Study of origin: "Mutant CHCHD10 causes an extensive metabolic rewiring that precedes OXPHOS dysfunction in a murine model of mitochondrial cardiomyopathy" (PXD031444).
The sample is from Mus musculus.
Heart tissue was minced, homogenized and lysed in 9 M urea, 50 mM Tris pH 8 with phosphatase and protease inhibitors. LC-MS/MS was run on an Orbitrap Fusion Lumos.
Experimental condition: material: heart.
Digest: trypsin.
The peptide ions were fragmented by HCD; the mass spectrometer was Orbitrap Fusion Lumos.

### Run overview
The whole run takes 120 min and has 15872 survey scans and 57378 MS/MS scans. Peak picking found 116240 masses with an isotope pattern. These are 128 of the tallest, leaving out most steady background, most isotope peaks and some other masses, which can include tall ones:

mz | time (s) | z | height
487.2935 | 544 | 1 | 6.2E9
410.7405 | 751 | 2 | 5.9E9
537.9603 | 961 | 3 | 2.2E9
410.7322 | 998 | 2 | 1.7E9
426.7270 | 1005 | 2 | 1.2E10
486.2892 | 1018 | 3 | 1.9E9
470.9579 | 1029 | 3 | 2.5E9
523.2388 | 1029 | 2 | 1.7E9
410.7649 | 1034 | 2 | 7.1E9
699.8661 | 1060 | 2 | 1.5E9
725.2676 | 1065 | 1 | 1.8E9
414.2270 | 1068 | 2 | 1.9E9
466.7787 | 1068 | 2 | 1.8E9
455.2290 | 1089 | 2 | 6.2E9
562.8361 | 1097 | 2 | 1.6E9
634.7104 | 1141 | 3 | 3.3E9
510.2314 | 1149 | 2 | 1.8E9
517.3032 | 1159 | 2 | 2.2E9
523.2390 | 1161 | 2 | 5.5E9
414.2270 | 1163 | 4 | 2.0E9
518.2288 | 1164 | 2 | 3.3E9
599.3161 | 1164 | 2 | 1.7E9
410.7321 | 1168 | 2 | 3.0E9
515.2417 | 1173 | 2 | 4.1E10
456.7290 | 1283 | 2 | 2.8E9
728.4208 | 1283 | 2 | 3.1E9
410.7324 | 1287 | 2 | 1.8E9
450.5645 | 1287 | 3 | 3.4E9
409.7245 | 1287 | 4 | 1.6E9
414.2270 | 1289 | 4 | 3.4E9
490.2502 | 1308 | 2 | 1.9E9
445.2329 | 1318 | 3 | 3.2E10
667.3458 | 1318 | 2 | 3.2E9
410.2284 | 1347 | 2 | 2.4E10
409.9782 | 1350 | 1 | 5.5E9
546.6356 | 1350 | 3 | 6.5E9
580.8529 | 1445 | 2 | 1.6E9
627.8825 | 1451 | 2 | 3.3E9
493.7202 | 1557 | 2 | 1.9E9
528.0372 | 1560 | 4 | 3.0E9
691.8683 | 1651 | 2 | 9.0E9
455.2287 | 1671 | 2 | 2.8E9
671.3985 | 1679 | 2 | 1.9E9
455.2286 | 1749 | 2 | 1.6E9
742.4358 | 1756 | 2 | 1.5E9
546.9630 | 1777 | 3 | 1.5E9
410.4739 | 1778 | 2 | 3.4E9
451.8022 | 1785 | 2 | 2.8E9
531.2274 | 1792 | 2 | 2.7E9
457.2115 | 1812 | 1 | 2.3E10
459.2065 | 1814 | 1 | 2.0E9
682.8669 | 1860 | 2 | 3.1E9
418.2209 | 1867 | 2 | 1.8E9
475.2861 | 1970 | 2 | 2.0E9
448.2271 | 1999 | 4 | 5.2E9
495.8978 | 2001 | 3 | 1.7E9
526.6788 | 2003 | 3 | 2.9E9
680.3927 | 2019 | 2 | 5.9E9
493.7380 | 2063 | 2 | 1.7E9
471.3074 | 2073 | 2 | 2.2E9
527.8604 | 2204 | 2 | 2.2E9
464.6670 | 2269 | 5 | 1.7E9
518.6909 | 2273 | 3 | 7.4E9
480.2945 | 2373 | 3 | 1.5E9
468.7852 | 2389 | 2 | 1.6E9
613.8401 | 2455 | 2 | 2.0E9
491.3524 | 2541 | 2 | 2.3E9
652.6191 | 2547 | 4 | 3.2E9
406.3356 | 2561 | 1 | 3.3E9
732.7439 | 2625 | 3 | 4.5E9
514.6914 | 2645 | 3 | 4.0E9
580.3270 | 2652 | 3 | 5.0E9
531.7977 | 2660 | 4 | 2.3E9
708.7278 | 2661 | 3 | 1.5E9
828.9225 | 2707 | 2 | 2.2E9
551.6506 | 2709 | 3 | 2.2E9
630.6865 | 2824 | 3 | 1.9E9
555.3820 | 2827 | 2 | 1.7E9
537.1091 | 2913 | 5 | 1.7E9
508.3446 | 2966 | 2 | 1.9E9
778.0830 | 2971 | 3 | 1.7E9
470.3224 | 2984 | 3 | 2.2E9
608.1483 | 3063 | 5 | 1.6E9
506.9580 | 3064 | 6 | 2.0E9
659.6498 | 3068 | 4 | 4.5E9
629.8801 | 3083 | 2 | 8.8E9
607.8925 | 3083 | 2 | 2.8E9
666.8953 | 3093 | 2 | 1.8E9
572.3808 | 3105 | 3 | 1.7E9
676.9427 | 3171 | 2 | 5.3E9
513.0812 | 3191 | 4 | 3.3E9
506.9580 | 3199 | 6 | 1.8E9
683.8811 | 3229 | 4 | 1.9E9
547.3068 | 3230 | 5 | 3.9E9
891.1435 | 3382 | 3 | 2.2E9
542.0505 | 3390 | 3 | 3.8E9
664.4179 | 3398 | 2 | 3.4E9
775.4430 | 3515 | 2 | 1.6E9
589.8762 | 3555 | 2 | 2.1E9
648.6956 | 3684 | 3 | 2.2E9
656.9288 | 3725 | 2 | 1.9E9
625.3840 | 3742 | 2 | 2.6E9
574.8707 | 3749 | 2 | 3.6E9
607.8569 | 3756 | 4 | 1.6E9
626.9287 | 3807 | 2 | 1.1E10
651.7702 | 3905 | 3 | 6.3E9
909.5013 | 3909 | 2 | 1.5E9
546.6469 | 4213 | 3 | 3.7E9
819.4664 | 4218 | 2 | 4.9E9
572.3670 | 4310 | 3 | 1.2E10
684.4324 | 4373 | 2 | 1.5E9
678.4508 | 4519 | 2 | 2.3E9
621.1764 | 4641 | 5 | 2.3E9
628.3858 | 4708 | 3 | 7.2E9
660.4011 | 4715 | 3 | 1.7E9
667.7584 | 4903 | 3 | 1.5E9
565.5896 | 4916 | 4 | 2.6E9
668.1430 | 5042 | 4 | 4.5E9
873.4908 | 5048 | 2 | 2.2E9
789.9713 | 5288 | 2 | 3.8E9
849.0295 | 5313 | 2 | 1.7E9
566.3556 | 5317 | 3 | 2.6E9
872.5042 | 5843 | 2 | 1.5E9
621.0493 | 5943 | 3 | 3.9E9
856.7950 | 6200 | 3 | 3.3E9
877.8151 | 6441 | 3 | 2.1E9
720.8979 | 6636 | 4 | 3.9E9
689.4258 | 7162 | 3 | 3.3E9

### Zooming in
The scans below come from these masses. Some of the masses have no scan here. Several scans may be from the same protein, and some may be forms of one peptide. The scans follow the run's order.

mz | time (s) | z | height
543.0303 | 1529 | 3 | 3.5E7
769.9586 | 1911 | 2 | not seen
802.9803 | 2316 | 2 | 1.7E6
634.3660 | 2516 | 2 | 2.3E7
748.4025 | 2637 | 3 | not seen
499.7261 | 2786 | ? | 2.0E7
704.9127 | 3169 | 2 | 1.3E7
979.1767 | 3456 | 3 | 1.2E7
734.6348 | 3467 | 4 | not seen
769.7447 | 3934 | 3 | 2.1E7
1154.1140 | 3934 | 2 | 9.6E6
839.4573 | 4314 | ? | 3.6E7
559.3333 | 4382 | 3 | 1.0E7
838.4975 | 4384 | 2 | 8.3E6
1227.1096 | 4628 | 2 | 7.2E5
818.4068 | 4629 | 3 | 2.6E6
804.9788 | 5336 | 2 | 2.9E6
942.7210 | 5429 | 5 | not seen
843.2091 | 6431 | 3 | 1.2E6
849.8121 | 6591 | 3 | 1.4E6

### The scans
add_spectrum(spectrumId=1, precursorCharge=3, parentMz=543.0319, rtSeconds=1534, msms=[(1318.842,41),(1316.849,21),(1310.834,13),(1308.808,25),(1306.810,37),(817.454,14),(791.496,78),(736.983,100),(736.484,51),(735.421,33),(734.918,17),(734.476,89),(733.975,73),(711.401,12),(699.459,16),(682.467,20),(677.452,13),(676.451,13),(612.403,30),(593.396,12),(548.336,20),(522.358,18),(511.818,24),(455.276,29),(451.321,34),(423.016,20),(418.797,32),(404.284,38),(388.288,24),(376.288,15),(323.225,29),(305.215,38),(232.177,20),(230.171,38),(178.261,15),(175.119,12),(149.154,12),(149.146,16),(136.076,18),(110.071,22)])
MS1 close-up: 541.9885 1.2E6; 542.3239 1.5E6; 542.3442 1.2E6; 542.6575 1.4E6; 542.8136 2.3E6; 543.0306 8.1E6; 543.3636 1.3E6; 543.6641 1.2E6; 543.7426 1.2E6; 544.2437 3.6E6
Matched peaks: 451.321 = y1; 522.358 = y2; 593.396 = y3; 791.496 = y5; 612.403 = y6²⁺; 404.284 = b1; 418.797 = b2²⁺; 376.288 = a1; 305.215 = tag ion
Peptide: [+304.2071]-VK[+304.2071]PTAAK[+304.2071]
How sure: almost certain

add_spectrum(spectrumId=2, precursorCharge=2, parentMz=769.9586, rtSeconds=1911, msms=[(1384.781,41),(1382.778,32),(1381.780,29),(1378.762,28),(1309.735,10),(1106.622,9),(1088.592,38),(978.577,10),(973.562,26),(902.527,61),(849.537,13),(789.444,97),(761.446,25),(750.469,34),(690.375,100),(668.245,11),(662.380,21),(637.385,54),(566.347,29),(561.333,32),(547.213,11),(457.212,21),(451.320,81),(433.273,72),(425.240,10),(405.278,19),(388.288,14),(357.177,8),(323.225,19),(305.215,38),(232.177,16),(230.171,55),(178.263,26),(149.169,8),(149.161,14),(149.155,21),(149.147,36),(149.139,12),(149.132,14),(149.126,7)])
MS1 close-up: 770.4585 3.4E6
Matched peaks: 451.320 = y1; 566.347 = y2; 637.385 = y3; 750.469 = y4; 849.537 = y5; 978.577 = y6; 433.273 = b1; 561.333 = b2; 690.375 = b3; 789.444 = b4; 902.527 = b5; 973.562 = b6; 1088.592 = b7; 405.278 = a1; 662.380 = a3; 761.446 = precursor-NH3²⁺; 357.177 = int QEV; 305.215 = tag ion
Peptide: [+304.2071]-QQEVIADK[+304.2071]
How sure: almost certain

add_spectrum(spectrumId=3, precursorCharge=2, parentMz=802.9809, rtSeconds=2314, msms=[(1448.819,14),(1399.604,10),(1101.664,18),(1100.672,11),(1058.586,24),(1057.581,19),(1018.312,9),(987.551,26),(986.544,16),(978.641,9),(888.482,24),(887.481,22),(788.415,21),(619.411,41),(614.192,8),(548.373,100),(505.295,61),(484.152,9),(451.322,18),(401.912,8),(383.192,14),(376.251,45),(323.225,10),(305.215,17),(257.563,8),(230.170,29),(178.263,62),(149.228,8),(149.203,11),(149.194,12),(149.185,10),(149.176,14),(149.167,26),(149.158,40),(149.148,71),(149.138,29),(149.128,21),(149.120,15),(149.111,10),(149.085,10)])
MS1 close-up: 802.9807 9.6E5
Matched peaks: 451.322 = y1; 548.373 = y2; 619.411 = y3; 1100.672 = y8; 376.251 = b1; 505.295 = b2; 788.415 = b5; 887.481 = b6; 986.544 = b7; 1057.581 = b8; 383.192 = int PGEV; 305.215 = tag ion; 888.482 = b6 isotope; 1058.586 = b8 isotope
Peptide: [+304.2071]-AEPGEVVAPK[+304.2071]
How sure: almost certain

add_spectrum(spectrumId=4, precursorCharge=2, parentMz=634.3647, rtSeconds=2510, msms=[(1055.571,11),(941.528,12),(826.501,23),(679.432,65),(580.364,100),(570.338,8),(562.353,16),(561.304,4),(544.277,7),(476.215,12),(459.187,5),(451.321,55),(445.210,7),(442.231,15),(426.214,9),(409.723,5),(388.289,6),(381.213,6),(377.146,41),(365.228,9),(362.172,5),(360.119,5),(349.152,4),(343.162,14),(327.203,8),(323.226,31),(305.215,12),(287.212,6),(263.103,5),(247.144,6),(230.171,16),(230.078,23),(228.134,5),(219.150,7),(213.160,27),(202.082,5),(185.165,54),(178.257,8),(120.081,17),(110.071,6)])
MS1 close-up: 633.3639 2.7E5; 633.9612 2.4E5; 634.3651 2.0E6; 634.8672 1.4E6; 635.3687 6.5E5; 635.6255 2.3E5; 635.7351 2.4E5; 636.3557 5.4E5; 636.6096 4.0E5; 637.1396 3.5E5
Matched peaks: 451.321 = y1; 580.364 = y2; 679.432 = y3; 826.501 = y4; 941.528 = y5; 1055.571 = y6; 213.160 = b2; 327.203 = b3; 442.231 = b4; 562.353 = y2-H2O; 185.165 = a2; 202.082 = int ND-CO; 219.150 = int FV-CO; 228.134 = int IN; 230.078 = int ND; 247.144 = int FV; 263.103 = int DF; 343.162 = int IND; 362.172 = int DFV; 377.146 = int NDF; 476.215 = int NDFV; 120.081 = F immonium; 305.215 = tag ion
Peptide: VINDFVEK[+304.2071]
How sure: almost certain

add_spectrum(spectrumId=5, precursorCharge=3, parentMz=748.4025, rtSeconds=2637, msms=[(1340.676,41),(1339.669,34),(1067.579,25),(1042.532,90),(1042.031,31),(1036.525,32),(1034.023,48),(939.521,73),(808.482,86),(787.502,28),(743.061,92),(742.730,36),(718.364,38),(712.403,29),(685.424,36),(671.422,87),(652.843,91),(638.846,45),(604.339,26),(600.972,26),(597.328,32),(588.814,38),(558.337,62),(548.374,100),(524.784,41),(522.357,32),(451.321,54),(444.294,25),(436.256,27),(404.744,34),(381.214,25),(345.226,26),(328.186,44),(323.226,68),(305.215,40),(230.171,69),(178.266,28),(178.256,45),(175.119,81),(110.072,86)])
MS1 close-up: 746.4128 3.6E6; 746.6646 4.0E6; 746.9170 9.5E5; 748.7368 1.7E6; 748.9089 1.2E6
Matched peaks: 175.119 = y1; 345.226 = y3; 444.294 = y4; 558.337 = y5; 671.422 = y6; 808.482 = y7; 404.744 = y7²⁺; 939.521 = y8; 1067.579 = y9; 524.784 = b6²⁺; 588.814 = b7²⁺; 652.843 = b8²⁺; 718.364 = b9²⁺; 742.730 = precursor-NH3³⁺; 110.072 = H immonium; 305.215 = tag ion; 743.061 = precursor-NH3³⁺ isotope
Peptide: [+304.2071]-RSELEEQQMHLNVGLR
How sure: almost certain

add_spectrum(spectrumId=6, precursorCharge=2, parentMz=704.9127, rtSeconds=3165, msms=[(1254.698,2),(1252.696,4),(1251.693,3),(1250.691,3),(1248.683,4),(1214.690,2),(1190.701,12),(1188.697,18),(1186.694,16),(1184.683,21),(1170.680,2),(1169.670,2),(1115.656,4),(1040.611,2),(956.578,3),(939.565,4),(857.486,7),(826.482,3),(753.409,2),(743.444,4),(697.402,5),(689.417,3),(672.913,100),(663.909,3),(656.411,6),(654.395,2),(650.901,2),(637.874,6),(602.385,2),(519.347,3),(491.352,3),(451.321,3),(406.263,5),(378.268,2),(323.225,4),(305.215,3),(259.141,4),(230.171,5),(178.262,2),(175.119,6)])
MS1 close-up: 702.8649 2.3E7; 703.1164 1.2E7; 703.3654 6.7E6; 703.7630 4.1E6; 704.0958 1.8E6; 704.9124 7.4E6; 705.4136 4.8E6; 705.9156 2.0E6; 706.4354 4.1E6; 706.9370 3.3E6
Matched peaks: 175.119 = y1; 656.411 = y6; 743.444 = y7; 406.263 = b1; 519.347 = b2; 753.409 = b4; 259.141 = y2-NH3; 826.482 = y8-CH4SO; 939.565 = y9-CH4SO; 602.385 = b3-CH4SO; 689.417 = b4-CH4SO; 956.578 = b7-CH4SO; 1115.656 = b8-H2O; 378.268 = a1; 491.352 = a2; 672.913 = precursor-CH4SO²⁺; 305.215 = tag ion
Peptide: [+304.2071]-TLM[+15.9949]SPLGITR
How sure: highly likely

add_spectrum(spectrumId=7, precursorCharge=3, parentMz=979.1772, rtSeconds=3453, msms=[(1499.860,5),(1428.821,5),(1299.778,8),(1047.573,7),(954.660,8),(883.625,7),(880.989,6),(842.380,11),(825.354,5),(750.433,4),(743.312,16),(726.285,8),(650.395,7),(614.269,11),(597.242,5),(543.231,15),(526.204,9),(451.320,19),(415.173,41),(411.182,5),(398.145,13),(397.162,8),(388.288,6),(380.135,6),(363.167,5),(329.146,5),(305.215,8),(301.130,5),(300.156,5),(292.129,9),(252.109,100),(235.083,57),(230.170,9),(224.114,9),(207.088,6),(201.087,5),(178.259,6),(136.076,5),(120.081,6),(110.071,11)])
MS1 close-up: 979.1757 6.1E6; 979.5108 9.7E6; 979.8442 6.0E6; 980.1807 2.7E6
Matched peaks: 451.320 = y1; 883.625 = y2; 954.660 = y3; 1299.778 = y6; 650.395 = y6²⁺; 1428.821 = y7; 1499.860 = y8; 750.433 = y8²⁺; 880.989 = y10²⁺; 1047.573 = y13²⁺; 252.109 = b2; 415.173 = b3; 543.231 = b4; 614.269 = b5; 743.312 = b6; 842.380 = b7; 235.083 = b2-NH3; 397.162 = b3-H2O; 398.145 = b3-NH3; 526.204 = b4-NH3; 597.242 = b5-NH3; 726.285 = b6-NH3; 825.354 = b7-NH3; 224.114 = a2; 201.087 = int AE; 292.129 = int YQ; 300.156 = int AEV; 301.130 = int HY; 329.146 = int QAE; 363.167 = int YQA; 110.071 = H immonium; 120.081 = F immonium; 136.076 = Y immonium; 305.215 = tag ion
Peptide: NHYQAEVFSVNFAESEEAK[+304.2071]K[+304.2071]
How sure: almost certain

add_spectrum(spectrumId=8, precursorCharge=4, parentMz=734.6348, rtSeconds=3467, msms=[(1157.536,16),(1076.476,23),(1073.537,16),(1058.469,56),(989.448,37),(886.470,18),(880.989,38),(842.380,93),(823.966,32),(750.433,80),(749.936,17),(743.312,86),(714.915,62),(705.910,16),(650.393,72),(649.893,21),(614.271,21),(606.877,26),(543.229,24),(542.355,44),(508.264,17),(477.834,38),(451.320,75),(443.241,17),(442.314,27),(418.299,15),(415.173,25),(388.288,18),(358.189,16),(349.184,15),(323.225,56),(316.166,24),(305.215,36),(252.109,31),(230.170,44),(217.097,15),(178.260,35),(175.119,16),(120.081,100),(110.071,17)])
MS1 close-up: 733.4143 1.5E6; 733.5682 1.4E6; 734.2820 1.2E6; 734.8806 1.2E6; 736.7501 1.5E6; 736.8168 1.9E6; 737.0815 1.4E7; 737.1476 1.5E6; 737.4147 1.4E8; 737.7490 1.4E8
Same neutral mass as scan 7, at another charge and at about the same time. The peaks in common include that scan's b4, b5, b6, b7, y1, y6²⁺, y8²⁺ and y10²⁺.
Matched peaks: 451.320 = y1; 442.314 = y2²⁺; 477.834 = y3²⁺; 542.355 = y4²⁺; 606.877 = y5²⁺; 650.393 = y6²⁺; 714.915 = y7²⁺; 750.433 = y8²⁺; 823.966 = y9²⁺; 880.989 = y10²⁺; 252.109 = b2; 415.173 = b3; 543.229 = b4; 614.271 = b5; 743.312 = b6; 842.380 = b7; 989.448 = b8; 1076.476 = b9; 705.910 = y7-H2O²⁺; 1058.469 = b9-H2O; 1157.536 = b10-H2O; 110.071 = H immonium; 120.081 = F immonium; 305.215 = tag ion
Peptide: NHYQAEVFSVNFAESEEAK[+304.2071]K[+304.2071]
How sure: almost certain

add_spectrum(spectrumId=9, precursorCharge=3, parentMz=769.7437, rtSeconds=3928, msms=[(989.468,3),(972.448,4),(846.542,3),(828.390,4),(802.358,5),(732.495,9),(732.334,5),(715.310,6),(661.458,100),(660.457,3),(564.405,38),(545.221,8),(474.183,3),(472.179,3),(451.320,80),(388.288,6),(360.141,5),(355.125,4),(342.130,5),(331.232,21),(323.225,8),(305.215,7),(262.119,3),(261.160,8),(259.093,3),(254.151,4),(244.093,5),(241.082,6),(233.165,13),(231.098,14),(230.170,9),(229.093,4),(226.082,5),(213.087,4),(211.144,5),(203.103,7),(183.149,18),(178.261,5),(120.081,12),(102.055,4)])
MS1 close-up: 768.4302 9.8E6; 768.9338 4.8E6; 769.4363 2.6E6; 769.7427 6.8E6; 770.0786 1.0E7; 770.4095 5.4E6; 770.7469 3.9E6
Matched peaks: 451.320 = y1; 564.405 = y2; 661.458 = y3; 331.232 = y3²⁺; 732.495 = y4; 846.542 = y5; 261.160 = b2; 732.334 = b7; 989.468 = b10; 715.310 = b7-NH3; 828.390 = b8-NH3; 972.448 = b10-NH3; 233.165 = a2; 183.149 = int PL-CO; 203.103 = int TE-CO; 211.144 = int PL; 213.087 = int TE-H2O; 226.082 = int EN-H2O; 229.093 = int NN; 231.098 = int TE; 241.082 = int EE-H2O; 244.093 = int EN; 259.093 = int EE; 262.119 = int FN; 342.130 = int TEE-H2O; 360.141 = int TEE; 474.183 = int TEEN; 102.055 = E immonium; 120.081 = F immonium; 305.215 = tag ion
Peptide: IFNNGADLSGITEENAPLK[+304.2071]
How sure: highly likely

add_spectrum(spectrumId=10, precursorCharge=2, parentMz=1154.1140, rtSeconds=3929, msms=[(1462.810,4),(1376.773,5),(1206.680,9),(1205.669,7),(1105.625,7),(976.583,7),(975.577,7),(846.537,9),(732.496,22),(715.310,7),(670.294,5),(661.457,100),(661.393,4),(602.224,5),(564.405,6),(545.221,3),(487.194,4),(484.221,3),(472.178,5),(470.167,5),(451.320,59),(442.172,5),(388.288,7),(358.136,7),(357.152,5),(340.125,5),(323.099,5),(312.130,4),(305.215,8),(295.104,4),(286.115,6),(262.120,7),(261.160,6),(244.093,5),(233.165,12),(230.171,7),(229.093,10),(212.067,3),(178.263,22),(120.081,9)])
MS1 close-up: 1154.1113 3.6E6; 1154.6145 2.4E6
Same neutral mass as scan 9, at another charge and at about the same time. Shared peaks include scan 9's b2, y1, y2, y3, y4 and y5.
Matched peaks: 451.320 = y1; 564.405 = y2; 661.457 = y3; 732.496 = y4; 846.537 = y5; 975.577 = y6; 1205.669 = y8; 1462.810 = y11; 261.160 = b2; 715.310 = b7-NH3; 233.165 = a2; 229.093 = int NN; 244.093 = int EN; 262.120 = int FN; 286.115 = int NNG; 357.152 = int NNGA; 358.136 = int NGAD; 120.081 = F immonium; 305.215 = tag ion; 976.583 = y6 isotope; 1206.680 = y8 isotope
Peptide: IFNNGADLSGITEENAPLK[+304.2071]
How sure: almost certain

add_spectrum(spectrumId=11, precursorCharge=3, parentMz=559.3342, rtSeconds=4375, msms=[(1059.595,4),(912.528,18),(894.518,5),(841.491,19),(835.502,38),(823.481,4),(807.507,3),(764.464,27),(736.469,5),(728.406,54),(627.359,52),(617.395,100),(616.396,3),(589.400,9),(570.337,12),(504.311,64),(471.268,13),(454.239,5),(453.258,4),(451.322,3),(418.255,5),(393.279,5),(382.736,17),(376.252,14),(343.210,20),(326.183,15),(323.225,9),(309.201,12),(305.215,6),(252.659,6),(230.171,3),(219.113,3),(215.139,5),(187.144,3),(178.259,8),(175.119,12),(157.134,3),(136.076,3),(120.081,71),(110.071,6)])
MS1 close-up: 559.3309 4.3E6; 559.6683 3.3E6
Matched peaks: 175.119 = y1; 343.210 = y3; 471.268 = y4; 570.337 = y5; 627.359 = y6; 728.406 = y7; 841.491 = y8; 912.528 = y9; 1059.595 = y10; 376.252 = b1; 504.311 = b2; 617.395 = b3; 764.464 = b4; 835.502 = b5; 326.183 = y3-NH3; 453.258 = y4-H2O; 454.239 = y4-NH3; 823.481 = y8-H2O; 894.518 = y9-H2O; 589.400 = a3; 736.469 = a4; 807.507 = a5; 187.144 = int LT-CO; 215.139 = int LT; 219.113 = int FA; 120.081 = F immonium; 305.215 = tag ion
Peptide: [+304.2071]-AQLFALTGVQPAR
How sure: almost certain

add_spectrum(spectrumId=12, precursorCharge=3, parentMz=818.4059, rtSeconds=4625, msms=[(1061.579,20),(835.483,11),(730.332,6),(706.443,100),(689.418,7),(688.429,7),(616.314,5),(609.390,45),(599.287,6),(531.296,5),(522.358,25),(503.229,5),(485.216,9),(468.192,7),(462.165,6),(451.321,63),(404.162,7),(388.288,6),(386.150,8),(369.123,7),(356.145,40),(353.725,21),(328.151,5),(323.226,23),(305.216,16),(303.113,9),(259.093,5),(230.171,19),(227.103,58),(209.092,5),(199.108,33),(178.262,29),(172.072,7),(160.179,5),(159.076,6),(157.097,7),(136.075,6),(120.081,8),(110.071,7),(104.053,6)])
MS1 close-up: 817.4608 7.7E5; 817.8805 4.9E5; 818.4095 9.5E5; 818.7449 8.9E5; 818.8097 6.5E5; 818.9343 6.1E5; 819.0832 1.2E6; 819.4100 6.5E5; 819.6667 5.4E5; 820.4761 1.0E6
Matched peaks: 451.321 = y1; 522.358 = y2; 609.390 = y3; 706.443 = y4; 353.725 = y4²⁺; 835.483 = y5; 1061.579 = y7; 531.296 = y7²⁺; 172.072 = b2; 303.113 = b3; 404.162 = b4; 503.229 = b5; 616.314 = b6; 688.429 = y4-H2O; 689.418 = y4-NH3; 386.150 = b4-H2O; 485.216 = b5-H2O; 599.287 = b6-NH3; 730.332 = b7-NH3; 159.076 = int SA; 199.108 = int PE-CO; 209.092 = int PE-H2O; 227.103 = int PE; 259.093 = int EE; 356.145 = int PEE; 104.053 = M immonium; 305.216 = tag ion
Peptide: NGMTVLMMGSADALPEEPSAK[+304.2071]
How sure: almost certain

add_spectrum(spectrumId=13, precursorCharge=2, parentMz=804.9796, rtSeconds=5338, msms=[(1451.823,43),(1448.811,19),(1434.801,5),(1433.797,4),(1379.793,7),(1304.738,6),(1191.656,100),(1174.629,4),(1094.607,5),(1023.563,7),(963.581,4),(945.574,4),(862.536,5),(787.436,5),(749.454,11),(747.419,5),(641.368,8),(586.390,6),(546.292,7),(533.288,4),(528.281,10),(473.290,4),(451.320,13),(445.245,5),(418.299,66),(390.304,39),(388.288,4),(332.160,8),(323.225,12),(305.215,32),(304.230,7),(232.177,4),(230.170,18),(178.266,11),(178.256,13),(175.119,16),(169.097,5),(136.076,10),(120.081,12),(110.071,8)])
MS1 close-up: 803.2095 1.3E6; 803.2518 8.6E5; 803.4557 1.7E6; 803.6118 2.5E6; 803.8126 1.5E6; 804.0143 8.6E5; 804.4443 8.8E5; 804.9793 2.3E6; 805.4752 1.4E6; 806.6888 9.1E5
Matched peaks: 175.119 = y1; 533.288 = y4; 747.419 = y6; 1023.563 = y8; 1094.607 = y9; 1191.656 = y10; 418.299 = b1; 586.390 = b3; 749.454 = b4; 862.536 = b5; 963.581 = b6; 1174.629 = y10-NH3; 945.574 = b6-H2O; 390.304 = a1; 169.097 = int PA; 332.160 = int PAY; 445.245 = int PAYL; 546.292 = int PAYLT; 136.076 = Y immonium; 305.215 = tag ion
Peptide: [+304.2071]-LPAYLTIQMVR
How sure: almost certain

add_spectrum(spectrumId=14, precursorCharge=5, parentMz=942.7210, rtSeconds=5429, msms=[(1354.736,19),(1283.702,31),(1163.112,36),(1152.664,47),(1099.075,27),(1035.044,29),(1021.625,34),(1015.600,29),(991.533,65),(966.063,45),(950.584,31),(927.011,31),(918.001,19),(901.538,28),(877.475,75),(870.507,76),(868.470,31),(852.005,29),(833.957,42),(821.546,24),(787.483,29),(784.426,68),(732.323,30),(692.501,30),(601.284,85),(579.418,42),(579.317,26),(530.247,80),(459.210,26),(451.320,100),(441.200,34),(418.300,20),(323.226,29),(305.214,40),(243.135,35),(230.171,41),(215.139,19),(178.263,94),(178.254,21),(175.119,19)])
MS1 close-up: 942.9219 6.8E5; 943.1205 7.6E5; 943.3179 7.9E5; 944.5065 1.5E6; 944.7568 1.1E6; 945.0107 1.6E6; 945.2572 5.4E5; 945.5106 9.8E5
Matched peaks: 175.119 = y1; 870.507 = y8; 787.483 = y12²⁺; 852.005 = y13²⁺; 901.538 = y14²⁺; 966.063 = y15²⁺; 1015.600 = y16²⁺; 418.300 = b1; 784.426 = b10²⁺; 833.957 = b11²⁺; 877.475 = b12²⁺; 927.011 = b13²⁺; 991.533 = b14²⁺; 1035.044 = b15²⁺; 1099.075 = b16²⁺; 1163.112 = b17²⁺; 868.470 = b12-H2O²⁺; 918.001 = b13-H2O²⁺; 215.139 = int LT; 243.135 = int EL; 305.214 = tag ion
Peptide: [+304.2071]-LHEEELRDLQVSVESQQVQQVEVEATVK[+304.2071]PELTAALR
How sure: highly likely

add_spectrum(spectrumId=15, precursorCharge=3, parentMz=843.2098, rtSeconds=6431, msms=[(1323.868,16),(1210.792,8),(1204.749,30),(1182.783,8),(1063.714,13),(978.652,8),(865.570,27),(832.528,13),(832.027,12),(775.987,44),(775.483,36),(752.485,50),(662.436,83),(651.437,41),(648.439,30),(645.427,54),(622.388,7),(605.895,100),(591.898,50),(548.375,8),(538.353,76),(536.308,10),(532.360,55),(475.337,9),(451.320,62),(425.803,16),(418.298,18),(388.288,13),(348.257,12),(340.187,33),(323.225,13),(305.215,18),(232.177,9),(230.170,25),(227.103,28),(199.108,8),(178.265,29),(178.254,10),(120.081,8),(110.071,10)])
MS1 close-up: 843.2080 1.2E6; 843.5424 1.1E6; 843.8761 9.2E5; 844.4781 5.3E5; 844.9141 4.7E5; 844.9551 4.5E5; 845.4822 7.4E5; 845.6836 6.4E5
Matched peaks: 451.320 = y1; 538.353 = y2; 651.437 = y3; 752.485 = y4; 865.570 = y5; 978.652 = y6; 1204.749 = y8; 418.298 = b1; 425.803 = b2²⁺; 475.337 = b3²⁺; 1063.714 = b4; 532.360 = b4²⁺; 1210.792 = b5; 605.895 = b5²⁺; 1323.868 = b6; 662.436 = b6²⁺; 775.483 = b8²⁺; 832.027 = b9²⁺; 1182.783 = a5; 199.108 = int PE-CO; 227.103 = int PE; 340.187 = int LPE; 120.081 = F immonium; 305.215 = tag ion; 775.987 = b8²⁺ isotope; 832.528 = b9²⁺ isotope
Peptide: [+304.2071]-LK[+304.2071]VNFLPEIITLSK[+304.2071]
How sure: almost certain

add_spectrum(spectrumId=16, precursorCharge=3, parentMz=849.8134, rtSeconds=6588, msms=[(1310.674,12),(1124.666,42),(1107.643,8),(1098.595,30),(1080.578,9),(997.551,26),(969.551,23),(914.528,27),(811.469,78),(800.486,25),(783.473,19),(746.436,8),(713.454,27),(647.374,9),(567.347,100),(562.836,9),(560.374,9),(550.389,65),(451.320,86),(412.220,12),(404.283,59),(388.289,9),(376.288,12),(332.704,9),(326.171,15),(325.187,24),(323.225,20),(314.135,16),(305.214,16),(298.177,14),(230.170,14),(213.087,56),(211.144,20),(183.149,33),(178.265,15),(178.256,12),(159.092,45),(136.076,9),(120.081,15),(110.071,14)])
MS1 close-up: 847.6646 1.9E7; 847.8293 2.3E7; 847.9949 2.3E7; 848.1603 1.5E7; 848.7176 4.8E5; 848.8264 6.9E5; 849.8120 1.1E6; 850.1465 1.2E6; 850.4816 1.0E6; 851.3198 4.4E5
Matched peaks: 451.320 = y1; 550.389 = y2; 713.454 = y3; 800.486 = y4; 914.528 = y5; 1124.666 = y7; 562.836 = y7²⁺; 404.283 = b1; 567.347 = b2; 811.469 = b4; 997.551 = b5; 1098.595 = b6; 1310.674 = b8; 1107.643 = y7-NH3; 1080.578 = b6-H2O; 376.288 = a1; 783.473 = a4; 969.551 = a5; 183.149 = int IP-CO; 211.144 = int IP; 213.087 = int PD; 314.135 = int TPD; 325.187 = int PLN; 326.171 = int PDI; 412.220 = int PLNS; 120.081 = F immonium; 136.076 = Y immonium; 159.092 = W immonium; 305.214 = tag ion
Peptide: [+304.2071]-VYPFWTPDIPLNSYVK[+304.2071]
How sure: almost certain

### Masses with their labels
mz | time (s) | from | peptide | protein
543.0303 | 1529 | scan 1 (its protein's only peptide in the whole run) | [+304.2071]-VK[+304.2071]PTAAK[+304.2071] | Trdn (rests on one peptide)
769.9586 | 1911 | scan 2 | [+304.2071]-QQEVIADK[+304.2071] | Dync1h1
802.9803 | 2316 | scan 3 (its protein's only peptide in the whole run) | [+304.2071]-AEPGEVVAPK[+304.2071] | Parp1 (rests on one peptide)
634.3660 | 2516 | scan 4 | VINDFVEK[+304.2071] | Serpina1a (or a close relative)
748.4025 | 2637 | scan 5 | [+304.2071]-RSELEEQQMHLNVGLR | Dync1h1
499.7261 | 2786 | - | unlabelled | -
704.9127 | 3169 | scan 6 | [+304.2071]-TLM[+15.9949]SPLGITR | Serpina1a (or a close relative)
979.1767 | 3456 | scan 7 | NHYQAEVFSVNFAESEEAK[+304.2071]K[+304.2071] | Serpina1a (or a close relative)
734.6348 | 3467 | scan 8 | NHYQAEVFSVNFAESEEAK[+304.2071]K[+304.2071] | Serpina1a (or a close relative)
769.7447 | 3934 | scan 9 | IFNNGADLSGITEENAPLK[+304.2071] | Serpina1a (or a close relative)
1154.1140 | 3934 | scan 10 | IFNNGADLSGITEENAPLK[+304.2071] | Serpina1a (or a close relative)
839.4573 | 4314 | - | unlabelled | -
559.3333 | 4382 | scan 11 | [+304.2071]-AQLFALTGVQPAR | Usp14
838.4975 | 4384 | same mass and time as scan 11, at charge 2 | [+304.2071]-AQLFALTGVQPAR | Usp14
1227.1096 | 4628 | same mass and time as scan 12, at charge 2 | NGMTVLMMGSADALPEEPSAK[+304.2071] | Usp14
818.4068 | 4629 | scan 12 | NGMTVLMMGSADALPEEPSAK[+304.2071] | Usp14
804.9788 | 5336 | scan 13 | [+304.2071]-LPAYLTIQMVR | Usp14
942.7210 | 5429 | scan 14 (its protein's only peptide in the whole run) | [+304.2071]-LHEEELRDLQVSVESQQVQQVEVEATVK[+304.2071]PELTAALR | Prph (rests on one peptide)
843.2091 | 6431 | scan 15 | [+304.2071]-LK[+304.2071]VNFLPEIITLSK[+304.2071] | Dync1h1
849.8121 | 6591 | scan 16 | [+304.2071]-VYPFWTPDIPLNSYVK[+304.2071] | Ttc38

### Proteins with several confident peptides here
- Scans 2, 5 and 15: 3 peptides of Cytoplasmic dynein 1 heavy chain 1 (Dync1h1, Q9JHU4). These scans cover residues 733-746, 3189-3204 and 3265-3272 of its 4644 residues.
- Scans 4, 6, 7, 8, 9 and 10: 4 peptides of Alpha-1-antitrypsin 1-1 (Serpina1a, P07758). These scans cover residues 154-181 and 319-347 of its 413 residues. Each could also come from a close relative.
- Scans 11, 12 and 13: 3 peptides of Ubiquitin carboxyl-terminal hydrolase 14 (Usp14, Q9JMA1). These scans cover residues 31-43, 65-85 and 320-330 of its 493 residues.